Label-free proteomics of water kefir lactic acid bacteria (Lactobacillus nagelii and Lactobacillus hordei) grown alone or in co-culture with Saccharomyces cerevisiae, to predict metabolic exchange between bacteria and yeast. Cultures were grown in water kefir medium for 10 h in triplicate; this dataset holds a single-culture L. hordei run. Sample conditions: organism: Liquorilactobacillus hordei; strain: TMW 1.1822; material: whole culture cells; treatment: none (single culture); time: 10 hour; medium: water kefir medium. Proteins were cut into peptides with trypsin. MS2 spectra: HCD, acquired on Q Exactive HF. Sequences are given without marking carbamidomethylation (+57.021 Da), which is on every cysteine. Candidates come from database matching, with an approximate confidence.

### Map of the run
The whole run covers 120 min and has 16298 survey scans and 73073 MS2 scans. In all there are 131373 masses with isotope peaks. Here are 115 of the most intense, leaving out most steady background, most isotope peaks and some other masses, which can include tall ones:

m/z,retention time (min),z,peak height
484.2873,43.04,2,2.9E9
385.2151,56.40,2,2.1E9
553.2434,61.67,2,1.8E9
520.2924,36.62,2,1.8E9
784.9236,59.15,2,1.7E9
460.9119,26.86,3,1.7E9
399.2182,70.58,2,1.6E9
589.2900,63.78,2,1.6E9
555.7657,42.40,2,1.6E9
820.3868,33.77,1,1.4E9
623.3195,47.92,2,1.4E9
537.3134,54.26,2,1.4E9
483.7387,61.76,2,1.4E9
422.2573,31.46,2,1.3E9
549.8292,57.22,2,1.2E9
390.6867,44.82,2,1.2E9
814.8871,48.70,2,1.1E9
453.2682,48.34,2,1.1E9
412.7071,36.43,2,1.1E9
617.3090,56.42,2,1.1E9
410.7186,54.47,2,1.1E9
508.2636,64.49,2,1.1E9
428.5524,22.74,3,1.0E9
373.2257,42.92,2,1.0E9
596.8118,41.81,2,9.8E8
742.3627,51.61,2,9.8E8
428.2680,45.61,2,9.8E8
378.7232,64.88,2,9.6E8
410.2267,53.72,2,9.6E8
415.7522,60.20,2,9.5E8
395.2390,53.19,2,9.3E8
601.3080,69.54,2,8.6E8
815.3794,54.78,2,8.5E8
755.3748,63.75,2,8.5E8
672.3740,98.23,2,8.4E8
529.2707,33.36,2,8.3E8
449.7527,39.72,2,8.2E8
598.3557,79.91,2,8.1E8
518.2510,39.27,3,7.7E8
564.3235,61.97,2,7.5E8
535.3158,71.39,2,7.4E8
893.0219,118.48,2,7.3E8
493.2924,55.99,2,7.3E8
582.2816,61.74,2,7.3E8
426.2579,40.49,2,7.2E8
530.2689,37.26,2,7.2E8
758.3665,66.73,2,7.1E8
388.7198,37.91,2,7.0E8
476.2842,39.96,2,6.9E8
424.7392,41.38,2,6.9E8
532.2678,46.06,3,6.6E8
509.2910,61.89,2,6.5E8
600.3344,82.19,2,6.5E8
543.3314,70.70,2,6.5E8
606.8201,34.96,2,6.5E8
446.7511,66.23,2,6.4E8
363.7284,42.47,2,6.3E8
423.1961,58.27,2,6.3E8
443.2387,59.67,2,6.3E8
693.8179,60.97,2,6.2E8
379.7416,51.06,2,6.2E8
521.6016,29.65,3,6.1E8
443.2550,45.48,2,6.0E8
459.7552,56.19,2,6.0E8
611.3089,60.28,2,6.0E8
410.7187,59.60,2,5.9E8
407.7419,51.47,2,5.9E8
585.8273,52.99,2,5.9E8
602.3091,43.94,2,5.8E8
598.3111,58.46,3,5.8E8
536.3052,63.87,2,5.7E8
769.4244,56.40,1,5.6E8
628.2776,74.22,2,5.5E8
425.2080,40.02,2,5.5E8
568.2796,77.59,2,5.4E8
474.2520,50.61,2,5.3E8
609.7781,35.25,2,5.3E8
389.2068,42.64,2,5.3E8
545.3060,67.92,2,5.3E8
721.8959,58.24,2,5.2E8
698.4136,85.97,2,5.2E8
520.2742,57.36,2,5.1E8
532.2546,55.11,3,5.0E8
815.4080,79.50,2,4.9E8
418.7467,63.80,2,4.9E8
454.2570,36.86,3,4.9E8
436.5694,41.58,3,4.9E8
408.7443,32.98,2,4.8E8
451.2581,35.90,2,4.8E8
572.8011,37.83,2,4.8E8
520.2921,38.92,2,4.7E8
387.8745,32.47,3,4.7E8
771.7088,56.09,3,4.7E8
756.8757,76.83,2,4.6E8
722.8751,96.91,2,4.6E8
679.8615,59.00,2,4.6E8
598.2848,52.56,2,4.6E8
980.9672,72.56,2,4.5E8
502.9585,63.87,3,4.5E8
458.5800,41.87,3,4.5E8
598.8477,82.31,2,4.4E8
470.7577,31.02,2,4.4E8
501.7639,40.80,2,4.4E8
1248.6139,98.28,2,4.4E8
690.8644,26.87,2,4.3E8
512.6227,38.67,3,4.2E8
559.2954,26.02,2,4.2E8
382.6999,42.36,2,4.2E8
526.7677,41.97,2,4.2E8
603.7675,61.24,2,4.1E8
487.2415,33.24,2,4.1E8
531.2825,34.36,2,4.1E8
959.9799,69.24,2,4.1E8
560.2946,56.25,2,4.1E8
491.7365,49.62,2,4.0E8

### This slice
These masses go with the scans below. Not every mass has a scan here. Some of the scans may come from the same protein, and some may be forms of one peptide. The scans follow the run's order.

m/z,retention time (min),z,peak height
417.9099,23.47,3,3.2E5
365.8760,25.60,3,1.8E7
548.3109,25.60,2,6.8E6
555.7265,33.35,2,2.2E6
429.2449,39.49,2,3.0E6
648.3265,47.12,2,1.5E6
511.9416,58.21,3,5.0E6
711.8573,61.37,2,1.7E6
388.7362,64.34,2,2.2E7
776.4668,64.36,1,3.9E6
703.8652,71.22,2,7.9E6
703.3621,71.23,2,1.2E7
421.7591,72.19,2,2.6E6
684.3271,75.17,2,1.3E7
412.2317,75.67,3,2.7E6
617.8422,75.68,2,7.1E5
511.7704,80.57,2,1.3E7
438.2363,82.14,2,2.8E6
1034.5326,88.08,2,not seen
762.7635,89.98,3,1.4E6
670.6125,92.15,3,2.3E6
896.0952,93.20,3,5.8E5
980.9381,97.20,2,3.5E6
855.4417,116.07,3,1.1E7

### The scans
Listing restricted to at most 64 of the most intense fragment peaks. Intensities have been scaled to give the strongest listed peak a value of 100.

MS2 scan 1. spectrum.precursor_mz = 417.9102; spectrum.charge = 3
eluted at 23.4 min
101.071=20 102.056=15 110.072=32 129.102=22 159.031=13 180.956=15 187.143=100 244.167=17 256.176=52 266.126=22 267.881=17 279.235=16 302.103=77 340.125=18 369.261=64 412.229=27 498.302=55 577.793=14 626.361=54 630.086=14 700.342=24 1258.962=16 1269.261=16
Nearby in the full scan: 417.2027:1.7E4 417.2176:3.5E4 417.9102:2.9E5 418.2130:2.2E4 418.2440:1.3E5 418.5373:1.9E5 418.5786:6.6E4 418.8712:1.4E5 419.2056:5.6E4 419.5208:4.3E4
Annotated peaks: y3 +HQK = 412.229; b2 +RV = 256.176; b3 +I = 369.261; b4 +E = 498.302; b5 +Q = 626.361; y1-H2O = 129.102; immonium Q = 101.071; immonium E = 102.056; immonium H = 110.072
Possible sequences: {"RVIEQTIHQK": 0.99}
Protein: Acetyl-coenzyme A carboxylase carboxyl transferase subunit beta (accD, A0A3Q8CSJ2, Liquorilactobacillus hordei)

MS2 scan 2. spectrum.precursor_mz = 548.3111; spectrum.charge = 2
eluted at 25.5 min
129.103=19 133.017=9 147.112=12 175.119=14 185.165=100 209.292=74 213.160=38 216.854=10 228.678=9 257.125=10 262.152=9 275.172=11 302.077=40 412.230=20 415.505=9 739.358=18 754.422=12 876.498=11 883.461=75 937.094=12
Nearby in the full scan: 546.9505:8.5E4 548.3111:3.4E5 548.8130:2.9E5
Annotated peaks: y1 +K = 147.112; y2 +Q = 275.172; y3 +H = 412.230; y6 +QTI = 754.422; y7 +E = 883.461; b2 +VI = 213.160; y1-H2O = 129.103; a2 = 185.165
Possible sequences: {"VIEQTIHQK": 0.99}
Protein: Acetyl-coenzyme A carboxylase carboxyl transferase subunit beta (accD, A0A3Q8CSJ2, Liquorilactobacillus hordei)

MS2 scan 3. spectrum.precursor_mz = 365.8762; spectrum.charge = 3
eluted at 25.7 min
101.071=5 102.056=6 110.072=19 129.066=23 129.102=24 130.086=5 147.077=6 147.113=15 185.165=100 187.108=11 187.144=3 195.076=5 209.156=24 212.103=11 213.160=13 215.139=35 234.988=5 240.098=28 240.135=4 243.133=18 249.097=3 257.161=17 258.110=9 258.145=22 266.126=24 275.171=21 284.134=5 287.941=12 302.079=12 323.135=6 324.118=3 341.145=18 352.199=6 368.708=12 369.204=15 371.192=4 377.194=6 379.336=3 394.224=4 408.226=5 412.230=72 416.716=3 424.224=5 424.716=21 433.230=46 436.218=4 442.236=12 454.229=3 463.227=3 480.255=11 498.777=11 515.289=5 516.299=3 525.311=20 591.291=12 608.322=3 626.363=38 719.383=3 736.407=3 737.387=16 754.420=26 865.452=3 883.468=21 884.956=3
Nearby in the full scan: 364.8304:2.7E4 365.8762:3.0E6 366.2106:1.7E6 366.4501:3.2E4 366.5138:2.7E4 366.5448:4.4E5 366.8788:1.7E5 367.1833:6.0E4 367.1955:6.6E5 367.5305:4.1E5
The same neutral mass as scan 2, at another charge and at about the same time. Shared peaks include that scan's b2, y1, y2, y3, y6 and y7.
Annotated peaks: y1 +K = 147.113; y2 +Q = 275.171; y3 +H = 412.230; y4 +I = 525.311; y5 +T = 626.363; y6 +Q = 754.420; y7 +E = 883.468; y7^2+ = 442.236; y8^2+ +I = 498.777; b2 +VI = 213.160; y1-H2O = 129.102; y1-NH3 = 130.086; y2-H2O = 257.161; y2-NH3 = 258.145; y6-H2O = 736.407; y6-NH3 = 737.387; y6-H2O^2+ = 368.708; y6-NH3^2+ = 369.204; y7-H2O = 865.452; y7-H2O^2+ = 433.230; a2 = 185.165; internal-TI-CO = 187.144; internal-TI = 215.139; internal-EQ-H2O = 240.098; internal-IE = 243.133; internal-EQ = 258.110; internal-HQ = 266.126; internal-TIH = 352.199; internal-IEQ = 371.192; internal-QTIH = 480.255; immonium Q = 101.071; immonium E = 102.056; immonium H = 110.072
Possible sequences: {"VIEQTIHQK": 0.99}
Protein: Acetyl-coenzyme A carboxylase carboxyl transferase subunit beta (accD, A0A3Q8CSJ2, Liquorilactobacillus hordei)

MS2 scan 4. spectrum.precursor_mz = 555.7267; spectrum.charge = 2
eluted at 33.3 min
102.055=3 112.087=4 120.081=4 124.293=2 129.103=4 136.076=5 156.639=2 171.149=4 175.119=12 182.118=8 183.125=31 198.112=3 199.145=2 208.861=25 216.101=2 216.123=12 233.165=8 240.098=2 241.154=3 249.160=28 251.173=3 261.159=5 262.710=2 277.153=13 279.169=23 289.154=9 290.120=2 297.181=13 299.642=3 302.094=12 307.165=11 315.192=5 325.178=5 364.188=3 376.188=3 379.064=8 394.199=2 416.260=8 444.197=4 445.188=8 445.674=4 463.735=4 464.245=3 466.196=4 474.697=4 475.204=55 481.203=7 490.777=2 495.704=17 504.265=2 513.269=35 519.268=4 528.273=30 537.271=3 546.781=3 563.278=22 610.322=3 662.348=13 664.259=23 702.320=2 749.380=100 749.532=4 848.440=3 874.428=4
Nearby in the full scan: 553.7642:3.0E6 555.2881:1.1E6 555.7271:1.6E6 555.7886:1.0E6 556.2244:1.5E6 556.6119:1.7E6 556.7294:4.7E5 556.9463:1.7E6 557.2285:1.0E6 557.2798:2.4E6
Annotated peaks: no assignments
Possible sequences: unassigned

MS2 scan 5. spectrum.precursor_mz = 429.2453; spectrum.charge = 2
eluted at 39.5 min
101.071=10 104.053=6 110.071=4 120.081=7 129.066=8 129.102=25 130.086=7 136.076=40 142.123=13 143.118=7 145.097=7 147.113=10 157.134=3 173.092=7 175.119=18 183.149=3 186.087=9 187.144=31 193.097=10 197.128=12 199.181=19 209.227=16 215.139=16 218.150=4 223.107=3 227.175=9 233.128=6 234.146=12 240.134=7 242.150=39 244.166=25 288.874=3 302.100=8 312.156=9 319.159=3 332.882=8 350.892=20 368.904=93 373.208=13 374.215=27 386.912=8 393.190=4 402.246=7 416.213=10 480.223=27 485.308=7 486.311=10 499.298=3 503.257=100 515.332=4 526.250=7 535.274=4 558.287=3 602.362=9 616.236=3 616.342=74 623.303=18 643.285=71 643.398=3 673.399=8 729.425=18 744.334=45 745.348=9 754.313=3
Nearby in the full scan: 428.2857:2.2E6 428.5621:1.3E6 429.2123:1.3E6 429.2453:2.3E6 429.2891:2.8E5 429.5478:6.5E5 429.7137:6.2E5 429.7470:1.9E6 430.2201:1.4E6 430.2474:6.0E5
Annotated peaks: y1 +R = 175.119; y3 +AQ = 374.215; y4 +E = 503.257; y5 +L = 616.342; y6 +L = 729.425; b2 +GA = 129.066; b3 +L = 242.150; a2 = 101.071
Possible sequences: {"GALLEAQR": 0.99}
Protein: Arsenical pump-driving ATPase (BSQ49_12605, A0A3S6QSG5, Liquorilactobacillus hordei)
Looks chimeric with: ANASLLNR, 2+, precursor 429.74. Ions: b2 = 186.087; y3 = 402.246; y4 = 515.332; y5 = 602.362; y6 = 673.399

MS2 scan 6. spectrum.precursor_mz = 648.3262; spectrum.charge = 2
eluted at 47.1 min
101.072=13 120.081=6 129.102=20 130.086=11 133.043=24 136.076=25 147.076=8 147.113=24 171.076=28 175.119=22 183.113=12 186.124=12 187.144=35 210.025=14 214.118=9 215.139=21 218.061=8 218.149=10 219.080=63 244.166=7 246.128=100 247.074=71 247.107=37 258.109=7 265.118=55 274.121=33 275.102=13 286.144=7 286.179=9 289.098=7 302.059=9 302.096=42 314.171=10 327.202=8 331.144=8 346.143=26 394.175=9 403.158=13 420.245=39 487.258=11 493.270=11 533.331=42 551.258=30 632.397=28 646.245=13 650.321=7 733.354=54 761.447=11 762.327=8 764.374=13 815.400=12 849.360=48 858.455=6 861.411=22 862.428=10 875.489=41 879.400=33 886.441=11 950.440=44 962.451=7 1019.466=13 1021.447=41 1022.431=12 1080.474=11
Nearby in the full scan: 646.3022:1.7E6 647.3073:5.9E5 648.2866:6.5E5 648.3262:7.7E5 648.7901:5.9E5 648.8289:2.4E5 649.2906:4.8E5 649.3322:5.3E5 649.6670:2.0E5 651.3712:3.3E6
Annotated peaks: y1 +K = 147.113; y2 +A = 218.149; y4 +TT = 420.245; y5 +L = 533.331; y6 +V = 632.397; y7 +E = 761.447; y8 +N = 875.489; y1-H2O = 129.102; y1-NH3 = 130.086; y8-NH3 = 858.455; y9-H2O^2+ = 493.270; b2-H2O = 275.102; b3-H2O = 403.158; b5-H2O = 646.245; a2 = 265.118; immonium Q = 101.072; immonium Y = 136.076
Possible sequences: {"EYQNEVLTTAK": 0.99}
Protein: Arsenical pump-driving ATPase (BSQ49_12605, A0A3S6QSG5, Liquorilactobacillus hordei)

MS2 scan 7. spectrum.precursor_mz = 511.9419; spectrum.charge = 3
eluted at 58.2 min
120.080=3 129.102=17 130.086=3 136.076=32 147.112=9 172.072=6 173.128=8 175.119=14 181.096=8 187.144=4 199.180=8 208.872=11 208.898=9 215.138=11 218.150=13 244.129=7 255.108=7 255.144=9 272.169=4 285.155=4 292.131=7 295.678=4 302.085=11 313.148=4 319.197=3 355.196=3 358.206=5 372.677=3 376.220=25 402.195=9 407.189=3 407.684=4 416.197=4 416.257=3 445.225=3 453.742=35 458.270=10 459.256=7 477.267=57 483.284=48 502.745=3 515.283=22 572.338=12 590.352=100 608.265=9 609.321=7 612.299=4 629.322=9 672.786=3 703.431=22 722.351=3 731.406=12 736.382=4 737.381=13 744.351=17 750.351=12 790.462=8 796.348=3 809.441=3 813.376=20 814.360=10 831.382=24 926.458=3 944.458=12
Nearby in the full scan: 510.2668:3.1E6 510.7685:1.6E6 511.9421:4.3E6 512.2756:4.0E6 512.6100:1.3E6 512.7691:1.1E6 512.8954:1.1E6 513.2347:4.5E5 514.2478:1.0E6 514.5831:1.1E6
Annotated peaks: y1 +K = 147.112; y2 +A = 218.150; y3 +T = 319.197; y4 +G = 376.220; y5 +T = 477.267; y6 +L = 590.352; y6^2+ = 295.678; y7 +I = 703.431; y8 +S = 790.462; b2 +KD = 244.129; b4 +TG = 402.195; b5 +L = 515.283; b6 +N = 629.322; b7 +D = 744.351; b7^2+ = 372.677; b8 +S = 831.382; b8^2+ = 416.197; b9 +I = 944.458; y1-H2O = 129.102; y1-NH3 = 130.086; y4-H2O = 358.206; y5-H2O = 459.256; y6-H2O = 572.338; b6-NH3 = 612.299; b8-H2O = 813.376; b8-NH3 = 814.360; b8-H2O^2+ = 407.189; b8-NH3^2+ = 407.684; b9-H2O = 926.458; internal-LT-CO = 187.144; internal-LT = 215.138; internal-GLN = 285.155
Possible sequences: {"KDTGLNDSILTGTAK": 0.99}
Protein: Acetyl-coenzyme A carboxylase carboxyl transferase subunit beta (accD, A0A3Q8CSJ2, Liquorilactobacillus hordei)

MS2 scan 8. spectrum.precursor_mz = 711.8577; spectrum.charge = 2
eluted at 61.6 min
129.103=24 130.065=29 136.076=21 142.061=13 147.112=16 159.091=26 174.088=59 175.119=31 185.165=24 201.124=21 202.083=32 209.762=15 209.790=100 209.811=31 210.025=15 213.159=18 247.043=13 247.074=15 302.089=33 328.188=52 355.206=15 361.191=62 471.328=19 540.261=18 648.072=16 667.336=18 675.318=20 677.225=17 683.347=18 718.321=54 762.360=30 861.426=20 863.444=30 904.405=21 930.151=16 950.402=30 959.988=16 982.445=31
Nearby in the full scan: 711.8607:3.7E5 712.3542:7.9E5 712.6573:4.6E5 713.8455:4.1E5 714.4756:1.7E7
Annotated peaks: no assignments
Possible sequences: no peptide assigned

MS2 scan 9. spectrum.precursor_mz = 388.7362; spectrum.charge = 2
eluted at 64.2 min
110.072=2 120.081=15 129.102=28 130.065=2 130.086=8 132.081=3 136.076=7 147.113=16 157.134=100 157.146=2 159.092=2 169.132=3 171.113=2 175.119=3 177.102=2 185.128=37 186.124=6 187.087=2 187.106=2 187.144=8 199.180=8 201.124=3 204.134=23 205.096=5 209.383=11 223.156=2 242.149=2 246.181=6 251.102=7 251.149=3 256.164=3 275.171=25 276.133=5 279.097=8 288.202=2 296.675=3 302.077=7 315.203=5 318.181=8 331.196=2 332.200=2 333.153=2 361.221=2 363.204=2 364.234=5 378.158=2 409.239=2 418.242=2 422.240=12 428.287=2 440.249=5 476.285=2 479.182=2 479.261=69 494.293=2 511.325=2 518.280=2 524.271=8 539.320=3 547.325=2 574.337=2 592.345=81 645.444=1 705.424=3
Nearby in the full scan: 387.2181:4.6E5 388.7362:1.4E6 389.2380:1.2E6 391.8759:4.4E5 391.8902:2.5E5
Annotated peaks: y1 +K = 147.113; y2 +G = 204.134; y3 +A = 275.171; y4 +F = 422.240; y5 +G = 479.261; y6 +I = 592.345; y6^2+ = 296.675; y7 +L = 705.424; b2 +AL = 185.128; y1-H2O = 129.102; y1-NH3 = 130.086; y2-H2O = 186.124; y2-NH3 = 187.106; a2 = 157.134; internal-IG = 171.113; internal-GF-CO = 177.102; internal-GF = 205.096; internal-GFA = 276.133; internal-IGF = 318.181; internal-GFAG = 333.153; immonium F = 120.081
Possible sequences: {"ALIGFAGK": 0.99}
Protein: Acetyl-coenzyme A carboxylase carboxyl transferase subunit beta (accD, A0A3Q8CSJ2, Liquorilactobacillus hordei)

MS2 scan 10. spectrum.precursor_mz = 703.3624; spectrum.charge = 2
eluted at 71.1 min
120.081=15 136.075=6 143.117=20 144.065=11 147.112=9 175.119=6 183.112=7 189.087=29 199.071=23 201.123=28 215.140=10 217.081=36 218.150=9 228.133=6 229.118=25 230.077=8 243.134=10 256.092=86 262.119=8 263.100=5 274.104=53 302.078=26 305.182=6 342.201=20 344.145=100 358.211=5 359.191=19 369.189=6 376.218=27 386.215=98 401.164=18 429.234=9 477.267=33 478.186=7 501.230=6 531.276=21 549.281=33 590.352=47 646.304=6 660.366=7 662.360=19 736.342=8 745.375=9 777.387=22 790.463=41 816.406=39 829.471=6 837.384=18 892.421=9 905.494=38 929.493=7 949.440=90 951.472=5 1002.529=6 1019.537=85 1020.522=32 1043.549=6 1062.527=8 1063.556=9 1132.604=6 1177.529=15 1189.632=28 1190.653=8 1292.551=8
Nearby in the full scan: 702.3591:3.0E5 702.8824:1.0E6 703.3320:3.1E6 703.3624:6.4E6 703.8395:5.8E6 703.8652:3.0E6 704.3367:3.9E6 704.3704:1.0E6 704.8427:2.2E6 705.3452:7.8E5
Compared with scan 7, this peptide measures about 128.09 Da lighter. Recurring here: scan 7's y1, y2, y4, y5, y6 and y8. Moved by the same mass: scan 7's b4 to 274.104 (b3 here), b6 to 501.230 (b5 here).
Annotated peaks: y1 +K = 147.112; y2 +A = 218.150; y4 +GT = 376.218; y5 +T = 477.267; y6 +L = 590.352; y8 +SI = 790.463; y9 +D = 905.494; y10 +N = 1019.537; y11 +L = 1132.604; y12 +G = 1189.632; b2 +DT = 217.081; b3 +G = 274.104; b5 +LN = 501.230; y2-NH3 = 201.123; y4-H2O = 358.211; y4-NH3 = 359.191; b2-H2O = 199.071; b3-H2O = 256.092; a2 = 189.087; internal-LT = 215.140; internal-LN = 228.133; internal-ND = 230.077; internal-DSIL = 429.234
Possible sequences: {"DTGLNDSILTGTAK": 0.99}
Protein: Acetyl-coenzyme A carboxylase carboxyl transferase subunit beta (accD, A0A3Q8CSJ2, Liquorilactobacillus hordei)
Looks chimeric with: SEFNIAVDPESAK, 2+, precursor 703.84. Ions: y3 = 305.182; y5 = 531.276; y6 = 646.304; y7 = 745.375; y8 = 816.406; y9 = 929.493

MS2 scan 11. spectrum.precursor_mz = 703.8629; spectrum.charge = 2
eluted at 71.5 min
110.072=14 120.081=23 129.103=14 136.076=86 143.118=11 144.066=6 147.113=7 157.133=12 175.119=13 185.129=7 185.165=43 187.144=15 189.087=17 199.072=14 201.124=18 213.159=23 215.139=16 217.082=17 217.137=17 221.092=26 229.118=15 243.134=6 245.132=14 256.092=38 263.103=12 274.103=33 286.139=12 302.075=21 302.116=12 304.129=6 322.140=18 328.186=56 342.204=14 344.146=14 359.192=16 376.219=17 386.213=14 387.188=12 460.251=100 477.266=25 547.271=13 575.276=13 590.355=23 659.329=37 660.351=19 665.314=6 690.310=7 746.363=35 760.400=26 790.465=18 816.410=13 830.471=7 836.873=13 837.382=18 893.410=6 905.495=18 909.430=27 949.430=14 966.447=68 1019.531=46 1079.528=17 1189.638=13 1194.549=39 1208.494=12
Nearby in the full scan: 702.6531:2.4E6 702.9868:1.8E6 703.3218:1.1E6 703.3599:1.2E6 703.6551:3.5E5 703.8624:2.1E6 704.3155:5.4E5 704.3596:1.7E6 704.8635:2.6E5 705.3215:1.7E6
Annotated peaks: y1 +K = 147.113; y4 +GTA = 376.219; y5 +T = 477.266; y6 +L = 590.355; y8 +SI = 790.465; y9 +D = 905.495; y10 +N = 1019.531; y12 +GL = 1189.638; b2 +DT = 217.082; b3 +G = 274.103; b4 +L = 387.188; y1-H2O = 129.103; y2-NH3 = 201.124; y4-NH3 = 359.192; b2-H2O = 199.072; b3-H2O = 256.092; a2 = 189.087
Possible sequences: {"DTGLNDSILTGTAK as its M+1 isotope": 0.99}
Protein: Acetyl-coenzyme A carboxylase carboxyl transferase subunit beta (accD, A0A3Q8CSJ2, Liquorilactobacillus hordei)

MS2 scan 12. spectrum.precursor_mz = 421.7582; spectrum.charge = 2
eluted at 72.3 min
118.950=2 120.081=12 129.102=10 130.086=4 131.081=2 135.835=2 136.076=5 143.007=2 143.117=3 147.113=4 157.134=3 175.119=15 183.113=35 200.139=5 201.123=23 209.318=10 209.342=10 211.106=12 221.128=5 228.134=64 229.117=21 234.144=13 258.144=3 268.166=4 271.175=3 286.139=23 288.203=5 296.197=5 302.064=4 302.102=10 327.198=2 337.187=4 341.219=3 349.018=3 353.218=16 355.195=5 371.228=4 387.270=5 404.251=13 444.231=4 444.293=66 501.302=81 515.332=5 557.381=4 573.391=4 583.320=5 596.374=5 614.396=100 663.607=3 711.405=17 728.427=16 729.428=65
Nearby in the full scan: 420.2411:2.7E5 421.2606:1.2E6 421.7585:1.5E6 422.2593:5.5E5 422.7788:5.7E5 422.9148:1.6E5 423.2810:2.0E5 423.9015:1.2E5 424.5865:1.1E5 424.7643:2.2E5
Annotated peaks: y1 +R = 175.119; y2 +L = 288.203; y3 +V = 387.270; y4 +G = 444.293; y5 +L = 557.381; y6 +G = 614.396; y7 +D = 729.428; b2 +LD = 229.117; b3 +G = 286.139; y2-NH3 = 271.175; y7-H2O = 711.405; b2-H2O = 211.106; a2 = 201.123; a3 = 258.144
Possible sequences: {"LDGLGVLR": 0.99}
Protein: DNA-binding response regulator (BSQ49_04210, A0A3S6QNB8, Liquorilactobacillus hordei)
Looks chimeric with: LNLPGLSK, 2+, precursor 421.26. Ions: y1 = 147.113; b2 = 228.134; y2 = 234.144; b3 = 341.219; y4 = 404.251; y5 = 501.302; y7 = 728.427

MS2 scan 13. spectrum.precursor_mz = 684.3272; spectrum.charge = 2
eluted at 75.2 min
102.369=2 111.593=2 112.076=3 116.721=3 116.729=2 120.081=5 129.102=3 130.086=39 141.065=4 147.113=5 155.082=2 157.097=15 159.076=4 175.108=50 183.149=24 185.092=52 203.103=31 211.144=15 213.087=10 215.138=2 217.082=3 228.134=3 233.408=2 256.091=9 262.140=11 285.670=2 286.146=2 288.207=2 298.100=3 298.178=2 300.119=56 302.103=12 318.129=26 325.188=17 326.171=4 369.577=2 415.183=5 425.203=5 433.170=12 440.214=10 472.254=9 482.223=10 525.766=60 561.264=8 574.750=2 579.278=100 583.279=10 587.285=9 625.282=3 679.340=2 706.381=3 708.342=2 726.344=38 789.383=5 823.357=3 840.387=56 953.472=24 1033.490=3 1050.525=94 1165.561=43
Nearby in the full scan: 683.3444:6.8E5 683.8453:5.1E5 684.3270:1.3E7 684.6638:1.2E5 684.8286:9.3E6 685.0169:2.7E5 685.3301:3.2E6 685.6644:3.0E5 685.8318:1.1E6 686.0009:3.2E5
Annotated peaks: y1 +K = 147.113; y2 +D = 262.140; y3 +Y = 425.203; y4 +G = 482.223; y5 +P = 579.278; y6 +F = 726.344; y7 +N = 840.387; y8 +L = 953.472; y9 +P = 1050.525; y9^2+ = 525.766; y10 +D = 1165.561; y10^2+ = 583.279; b2 +TT = 203.103; b3 +D = 318.129; b4 +P = 415.183; b7 +LNF = 789.383; y1-H2O = 129.102; y1-NH3 = 130.086; y5-H2O = 561.264; y6-H2O = 708.342; y7-NH3 = 823.357; y9-NH3 = 1033.490; b2-H2O = 185.092; b3-H2O = 300.119; b6-NH3 = 625.282; a2 = 175.108; internal-PG = 155.082; internal-PL-CO = 183.149; internal-PL = 211.144; internal-DP = 213.087; internal-TD = 217.082; internal-LN = 228.134; internal-PLN = 325.188; internal-DPL = 326.171; internal-PGYD = 433.170; internal-DPLN = 440.214; internal-PLNF = 472.254; immonium F = 120.081
Possible sequences: {"TTDPLNFPGYDK": 0.99}
Protein: Acetyl-coenzyme A carboxylase carboxyl transferase subunit beta (accD, A0A3Q8CSJ2, Liquorilactobacillus hordei)

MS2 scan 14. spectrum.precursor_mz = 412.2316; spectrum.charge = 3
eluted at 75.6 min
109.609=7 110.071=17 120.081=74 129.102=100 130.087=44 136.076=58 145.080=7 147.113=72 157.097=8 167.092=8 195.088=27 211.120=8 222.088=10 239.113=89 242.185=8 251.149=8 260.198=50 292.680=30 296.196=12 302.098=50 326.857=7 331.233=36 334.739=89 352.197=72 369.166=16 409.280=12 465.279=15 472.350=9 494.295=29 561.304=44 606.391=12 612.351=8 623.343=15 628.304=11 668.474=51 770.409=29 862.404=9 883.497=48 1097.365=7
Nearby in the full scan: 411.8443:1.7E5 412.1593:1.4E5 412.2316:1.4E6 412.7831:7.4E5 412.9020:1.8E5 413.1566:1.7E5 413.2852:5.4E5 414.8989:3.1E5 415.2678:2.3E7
Annotated peaks: y1 +K = 147.113; y2 +L = 260.198; y3 +A = 331.233; y4 +Y = 494.295; y5 +E = 623.343; y6 +F = 770.409; y7 +L = 883.497; y9^2+ +TH = 561.304; b3 +ITH = 352.197; b4 +L = 465.279; b5 +F = 612.351; y1-H2O = 129.102; y1-NH3 = 130.087; y2-H2O = 242.185; internal-TH-CO = 211.120; internal-TH = 239.113; internal-HL = 251.149; immonium H = 110.071; immonium F = 120.081; immonium Y = 136.076
Possible sequences: {"ITHLFEYALK": 0.99}
Protein: Acetyl-coenzyme A carboxylase carboxyl transferase subunit beta (accD, A0A3Q8CSJ2, Liquorilactobacillus hordei)

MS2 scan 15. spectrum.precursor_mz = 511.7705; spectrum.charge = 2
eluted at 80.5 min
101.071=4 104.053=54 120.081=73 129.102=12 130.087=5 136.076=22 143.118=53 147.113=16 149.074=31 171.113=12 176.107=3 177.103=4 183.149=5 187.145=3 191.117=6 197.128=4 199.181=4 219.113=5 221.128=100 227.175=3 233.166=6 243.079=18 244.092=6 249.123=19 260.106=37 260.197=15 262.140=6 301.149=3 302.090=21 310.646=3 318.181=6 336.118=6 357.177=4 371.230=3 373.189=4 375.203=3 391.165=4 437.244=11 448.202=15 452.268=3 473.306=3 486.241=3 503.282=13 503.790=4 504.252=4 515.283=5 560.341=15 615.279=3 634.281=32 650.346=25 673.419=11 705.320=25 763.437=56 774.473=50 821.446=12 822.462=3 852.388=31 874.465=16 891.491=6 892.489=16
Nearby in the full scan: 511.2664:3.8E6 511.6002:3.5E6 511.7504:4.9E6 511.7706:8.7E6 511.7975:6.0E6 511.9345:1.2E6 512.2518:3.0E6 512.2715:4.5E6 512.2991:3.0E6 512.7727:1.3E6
Annotated peaks: y1 +K = 147.113; y2 +L = 260.197; y4 +NE = 503.282; y5 +F = 650.346; y6 +L = 763.437; y7 +Q = 891.491; b2 +MQ = 260.106; b3 +L = 373.189; y1-H2O = 129.102; y1-NH3 = 130.087; y3-H2O = 371.230; y7-NH3 = 874.465; y7-H2O^2+ = 437.244; b2-NH3 = 243.079; internal-NEL = 357.177; internal-LFN = 375.203; immonium Q = 101.071; immonium M = 104.053; immonium F = 120.081
Possible sequences: {"MQLFNELK": 0.99}
Protein: Acetyl-coenzyme A carboxylase carboxyl transferase subunit beta (accD, A0A3Q8CSJ2, Liquorilactobacillus hordei)
Looks chimeric with: GIFAWGEDK, 2+, precursor 511.75. Ions: b2 = 171.113; y2 = 262.140; b3 = 318.181; y4 = 448.202; y5 = 634.281; y6 = 705.320; y7 = 852.388

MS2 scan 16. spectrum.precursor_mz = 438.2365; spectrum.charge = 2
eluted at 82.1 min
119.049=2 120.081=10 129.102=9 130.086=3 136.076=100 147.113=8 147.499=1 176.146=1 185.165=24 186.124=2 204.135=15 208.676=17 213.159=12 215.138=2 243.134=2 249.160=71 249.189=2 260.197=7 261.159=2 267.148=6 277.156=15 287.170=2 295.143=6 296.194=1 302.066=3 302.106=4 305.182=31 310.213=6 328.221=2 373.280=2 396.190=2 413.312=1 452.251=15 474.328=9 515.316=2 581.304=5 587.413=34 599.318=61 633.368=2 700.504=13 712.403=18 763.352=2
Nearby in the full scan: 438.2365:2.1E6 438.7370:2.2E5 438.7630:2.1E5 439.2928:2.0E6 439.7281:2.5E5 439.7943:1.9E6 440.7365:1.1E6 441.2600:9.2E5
Annotated peaks: y1 +K = 147.113; y2 +G = 204.135; y3 +T = 305.182; y4 +F = 452.251; y5 +F = 599.318; y6 +L = 712.403; b2 +YL = 277.156; y1-H2O = 129.102; y1-NH3 = 130.086; y2-H2O = 186.124; y3-H2O = 287.170; y5-H2O = 581.304; a2 = 249.160; internal-LF = 261.159; internal-FF-CO = 267.148; internal-FF = 295.143; internal-FFT = 396.190; immonium F = 120.081; immonium Y = 136.076
Possible sequences: {"YLFFTGK": 0.99}
Protein: Arsenical pump-driving ATPase (BSQ49_12605, A0A3S6QSG5, Liquorilactobacillus hordei)

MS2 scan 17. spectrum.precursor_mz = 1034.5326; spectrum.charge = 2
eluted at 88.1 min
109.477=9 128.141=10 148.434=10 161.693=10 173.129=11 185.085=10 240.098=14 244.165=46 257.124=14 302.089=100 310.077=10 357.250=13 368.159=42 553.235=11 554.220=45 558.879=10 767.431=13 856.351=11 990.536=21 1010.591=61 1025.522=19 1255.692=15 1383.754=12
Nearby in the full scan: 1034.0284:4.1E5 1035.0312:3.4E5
Annotated peaks: y2 +PK = 244.165; y3 +L = 357.250; y9 = 1010.591; y11 +NM = 1255.692; y12 +Q = 1383.754; b2 +QQ = 257.124; b2-NH3 = 240.098; b3-NH3 = 368.159; b5-H2O = 553.235; b5-NH3 = 554.220; p-NH3^2+ = 1025.522
Possible sequences: {"QQQADLQNMPVTLDQLPK as its M+1 isotope": 0.90}
Protein: Arsenical pump-driving ATPase (BSQ49_12605, A0A3S6QSG5, Liquorilactobacillus hordei)

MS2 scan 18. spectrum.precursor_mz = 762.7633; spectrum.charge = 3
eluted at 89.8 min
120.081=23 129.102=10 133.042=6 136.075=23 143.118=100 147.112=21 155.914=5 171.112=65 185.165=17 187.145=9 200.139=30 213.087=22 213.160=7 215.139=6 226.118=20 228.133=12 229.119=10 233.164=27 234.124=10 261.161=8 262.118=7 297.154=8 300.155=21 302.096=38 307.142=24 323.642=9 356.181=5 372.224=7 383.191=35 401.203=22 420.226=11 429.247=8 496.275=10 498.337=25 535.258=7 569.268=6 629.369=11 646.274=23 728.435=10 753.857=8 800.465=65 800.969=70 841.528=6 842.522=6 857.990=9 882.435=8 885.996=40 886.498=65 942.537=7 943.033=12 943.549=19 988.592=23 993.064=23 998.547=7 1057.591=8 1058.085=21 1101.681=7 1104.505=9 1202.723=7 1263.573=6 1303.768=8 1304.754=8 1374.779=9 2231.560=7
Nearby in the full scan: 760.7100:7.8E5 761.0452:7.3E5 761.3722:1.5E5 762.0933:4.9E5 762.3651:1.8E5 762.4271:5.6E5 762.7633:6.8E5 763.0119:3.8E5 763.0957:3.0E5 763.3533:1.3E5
Annotated peaks: y1 +K = 147.112; y3 +PQ = 372.224; y5 +TR = 629.369; y6 +V = 728.435; y7 +L = 841.528; y8 +F = 988.592; y9 +L = 1101.681; y10 +T = 1202.723; y11 +T = 1303.768; y14^2+ +PQA = 800.465; y16^2+ +GN = 885.996; y17^2+ +L = 942.537; y18^2+ +T = 993.064; y19^2+ +E = 1057.591; b2 +AV = 171.112; b3 +E = 300.155; b4 +T = 401.203; y1-H2O = 129.102; b4-H2O = 383.191; b5-H2O = 496.275; a2 = 143.118; internal-LV-CO = 185.165; internal-TL-CO = 187.145; internal-LV = 213.160; internal-TL = 215.139; internal-PQ = 226.118; internal-VE = 229.119; internal-LF-CO = 233.164; internal-LF = 261.161; internal-PQA = 297.154; immonium F = 120.081; y14^2+ 13C = 800.969; y16^2+ 13C = 886.498; y17^2+ 13C = 943.033; y19^2+ 13C = 1058.085
Possible sequences: {"AVETLGNPQATTLFLVTRPQK as its M+2 isotope": 0.99}
Protein: Arsenical pump-driving ATPase (BSQ49_12605, A0A3S6QSG5, Liquorilactobacillus hordei)

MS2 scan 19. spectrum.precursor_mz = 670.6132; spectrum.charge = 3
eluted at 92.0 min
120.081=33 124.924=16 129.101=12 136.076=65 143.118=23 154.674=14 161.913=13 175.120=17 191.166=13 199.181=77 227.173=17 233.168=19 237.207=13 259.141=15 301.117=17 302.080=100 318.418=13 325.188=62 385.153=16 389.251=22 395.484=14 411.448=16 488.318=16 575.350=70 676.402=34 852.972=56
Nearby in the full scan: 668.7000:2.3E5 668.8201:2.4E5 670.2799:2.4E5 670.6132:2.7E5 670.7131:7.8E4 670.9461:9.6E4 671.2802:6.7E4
Annotated peaks: no assignments
Possible sequences: not identified

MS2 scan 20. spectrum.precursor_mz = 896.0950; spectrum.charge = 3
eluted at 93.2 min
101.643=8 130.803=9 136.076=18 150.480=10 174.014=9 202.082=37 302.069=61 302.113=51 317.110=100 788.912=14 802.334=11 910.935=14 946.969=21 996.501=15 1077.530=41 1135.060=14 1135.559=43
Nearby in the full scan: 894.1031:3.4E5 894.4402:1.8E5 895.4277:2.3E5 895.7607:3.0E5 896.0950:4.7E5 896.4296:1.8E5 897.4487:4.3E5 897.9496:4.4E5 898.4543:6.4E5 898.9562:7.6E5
Annotated peaks: y13^2+ = 788.912; y15^2+ +ED = 910.935; y18^2+ +YVA = 1077.530; y19^2+ +D = 1135.060; b2 +SN = 202.082; b3 +D = 317.110; immonium Y = 136.076; y19^2+ 13C = 1135.559
Possible sequences: {"SNDVDYVAEDLRSPCTQEIAVFR as its M+2 isotope": 0.90}
Protein: Arsenical pump-driving ATPase (BSQ49_12605, A0A3S6QSG5, Liquorilactobacillus hordei)

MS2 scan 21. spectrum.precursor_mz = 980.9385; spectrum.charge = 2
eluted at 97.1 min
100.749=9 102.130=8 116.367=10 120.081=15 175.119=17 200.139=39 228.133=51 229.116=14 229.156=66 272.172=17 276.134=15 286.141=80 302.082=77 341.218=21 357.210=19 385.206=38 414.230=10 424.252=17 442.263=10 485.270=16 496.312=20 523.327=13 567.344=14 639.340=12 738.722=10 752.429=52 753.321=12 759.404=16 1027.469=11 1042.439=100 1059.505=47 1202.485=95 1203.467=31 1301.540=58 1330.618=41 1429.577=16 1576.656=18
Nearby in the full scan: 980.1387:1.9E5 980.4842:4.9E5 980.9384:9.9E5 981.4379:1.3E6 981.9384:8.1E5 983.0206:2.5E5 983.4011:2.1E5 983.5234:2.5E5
Annotated peaks: y1 +R = 175.119; y8 = 1042.439; y9 +C = 1202.485; y10 +V = 1301.540; y11 +Q = 1429.577; y12 +F = 1576.656; b2 +DL = 229.116; b3 +G = 286.141; b4 +V = 385.206; b7 +FQV = 759.404; a4 = 357.210; internal-QV-CO = 200.139; internal-QV = 228.133; internal-FQ = 276.134; immonium F = 120.081
Possible sequences: {"DLGVFQVCPNCEYGFR": 0.99}
Protein: Acetyl-coenzyme A carboxylase carboxyl transferase subunit beta (accD, A0A3Q8CSJ2, Liquorilactobacillus hordei)

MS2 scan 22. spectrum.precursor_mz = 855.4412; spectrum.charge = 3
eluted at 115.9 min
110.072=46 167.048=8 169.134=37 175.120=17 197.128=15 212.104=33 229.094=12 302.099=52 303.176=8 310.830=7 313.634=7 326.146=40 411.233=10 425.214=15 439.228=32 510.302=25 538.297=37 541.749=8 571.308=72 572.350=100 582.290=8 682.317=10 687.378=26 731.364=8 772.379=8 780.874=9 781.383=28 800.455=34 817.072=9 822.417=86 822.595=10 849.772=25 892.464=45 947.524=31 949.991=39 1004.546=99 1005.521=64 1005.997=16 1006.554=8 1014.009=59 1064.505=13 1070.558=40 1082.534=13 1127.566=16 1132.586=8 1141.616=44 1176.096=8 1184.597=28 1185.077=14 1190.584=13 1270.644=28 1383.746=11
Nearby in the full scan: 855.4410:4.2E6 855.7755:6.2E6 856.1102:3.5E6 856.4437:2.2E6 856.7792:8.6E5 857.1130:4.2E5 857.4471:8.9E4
Annotated peaks: y1 +R = 175.120; y2 +Q = 303.176; y5 +GIV = 572.350; y6 +D = 687.378; y7 +I = 800.455; y8 +F = 947.524; y9 +G = 1004.546; y10 +H = 1141.616; y10^2+ = 571.308; y11 +E = 1270.644; y12 +L = 1383.746; y16^2+ = 892.464; y17^2+ +D = 949.991; y18^2+ +Q = 1014.009; y19^2+ +L = 1070.558; y20^2+ +N = 1127.566; y21^2+ +N = 1184.597; y22^3+ +P = 822.417; b2 +VP = 197.128; b4 +NN = 425.214; b5 +L = 538.297; b7 +QD = 781.383; b14^2+ = 780.874; y21-NH3^2+ = 1176.096; b10-H2O = 1064.505; b14-NH3^2+ = 772.379; a2 = 169.134; a5 = 510.302; p-NH3^3+ = 849.772; internal-PN = 212.104; internal-NN = 229.094; internal-PNN = 326.146; internal-PNNL = 439.228; internal-PNNLQD = 682.317; immonium H = 110.072
Possible sequences: {"VPNNLQDAETVLEHGFIDGIVQR": 0.99}
Protein: Acetyl-coenzyme A carboxylase carboxyl transferase subunit beta (accD, A0A3Q8CSJ2, Liquorilactobacillus hordei)

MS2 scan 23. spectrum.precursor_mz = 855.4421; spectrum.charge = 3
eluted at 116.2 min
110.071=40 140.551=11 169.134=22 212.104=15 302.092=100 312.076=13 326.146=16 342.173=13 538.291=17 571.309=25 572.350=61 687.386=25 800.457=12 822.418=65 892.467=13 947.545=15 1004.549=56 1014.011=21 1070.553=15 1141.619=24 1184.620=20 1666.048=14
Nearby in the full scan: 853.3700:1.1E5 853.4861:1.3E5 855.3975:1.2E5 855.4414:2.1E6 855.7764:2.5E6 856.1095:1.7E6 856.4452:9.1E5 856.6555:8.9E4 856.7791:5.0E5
Same precursor as scan 22 and at about the same time. Recurring here: scan 22's y9, y10, y10^2+, y16^2+, y18^2+, y19^2+, y21^2+ and y22^3+.
Annotated peaks: y5 = 572.350; y6 +D = 687.386; y7 +I = 800.457; y8 +F = 947.545; y9 +G = 1004.549; y10 +H = 1141.619; y10^2+ = 571.309; y16^2+ = 892.467; y18^2+ +QD = 1014.011; y19^2+ +L = 1070.553; y21^2+ +NN = 1184.620; y22^3+ +P = 822.418; b5 = 538.291; a2 = 169.134; internal-PN = 212.104; internal-PNN = 326.146; immonium H = 110.071
Possible sequences: {"VPNNLQDAETVLEHGFIDGIVQR": 0.90}
Protein: Acetyl-coenzyme A carboxylase carboxyl transferase subunit beta (accD, A0A3Q8CSJ2, Liquorilactobacillus hordei)

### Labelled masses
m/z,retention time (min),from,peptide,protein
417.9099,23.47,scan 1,RVIEQTIHQK,accD
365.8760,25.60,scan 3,VIEQTIHQK,accD
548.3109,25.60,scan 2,VIEQTIHQK,accD
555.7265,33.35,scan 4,not assigned,-
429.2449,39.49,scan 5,GALLEAQR,Arsenical pump-driving ATPase (A0A3S6QSG5)
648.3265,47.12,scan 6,EYQNEVLTTAK,Arsenical pump-driving ATPase (A0A3S6QSG5)
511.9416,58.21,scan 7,KDTGLNDSILTGTAK,accD
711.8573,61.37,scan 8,not assigned,-
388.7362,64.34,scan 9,ALIGFAGK,accD
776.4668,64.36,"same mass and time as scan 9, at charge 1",ALIGFAGK,accD
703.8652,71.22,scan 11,DTGLNDSILTGTAK as its M+1 isotope,accD
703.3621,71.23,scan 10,DTGLNDSILTGTAK,accD
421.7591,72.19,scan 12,LDGLGVLR,DNA-binding response regulator (A0A3S6QNB8)
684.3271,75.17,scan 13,TTDPLNFPGYDK,accD
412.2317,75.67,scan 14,ITHLFEYALK,accD
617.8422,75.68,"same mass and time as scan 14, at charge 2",ITHLFEYALK,accD
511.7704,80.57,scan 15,MQLFNELK,accD
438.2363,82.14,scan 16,YLFFTGK,Arsenical pump-driving ATPase (A0A3S6QSG5)
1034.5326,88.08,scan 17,QQQADLQNMPVTLDQLPK as its M+1 isotope,Arsenical pump-driving ATPase (A0A3S6QSG5)
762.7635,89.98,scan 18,AVETLGNPQATTLFLVTRPQK as its M+2 isotope,Arsenical pump-driving ATPase (A0A3S6QSG5)
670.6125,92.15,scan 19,not assigned,-
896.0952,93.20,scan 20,SNDVDYVAEDLRSPCTQEIAVFR as its M+2 isotope,Arsenical pump-driving ATPase (A0A3S6QSG5)
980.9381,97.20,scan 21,DLGVFQVCPNCEYGFR,accD
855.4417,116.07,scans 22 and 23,VPNNLQDAETVLEHGFIDGIVQR,accD

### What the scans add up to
- Scans 1, 2, 3, 7, 9, 10, 11, 13, 14, 15, 21, 22 and 23: 10 peptides of Acetyl-coenzyme A carboxylase carboxyl transferase subunit beta (accD, A0A3Q8CSJ2, Liquorilactobacillus hordei). These scans cover residues 1-8, 44-59, 82-93, 100-114, 142-151 and 223-263 of its 285 residues.
- Scans 5, 6, 16, 17, 18 and 20: 6 peptides of Arsenical pump-driving ATPase (BSQ49_12605, A0A3S6QSG5, Liquorilactobacillus hordei). These scans cover residues 14-20, 193-221, 256-273, 390-400 and 405-427 of its 576 residues.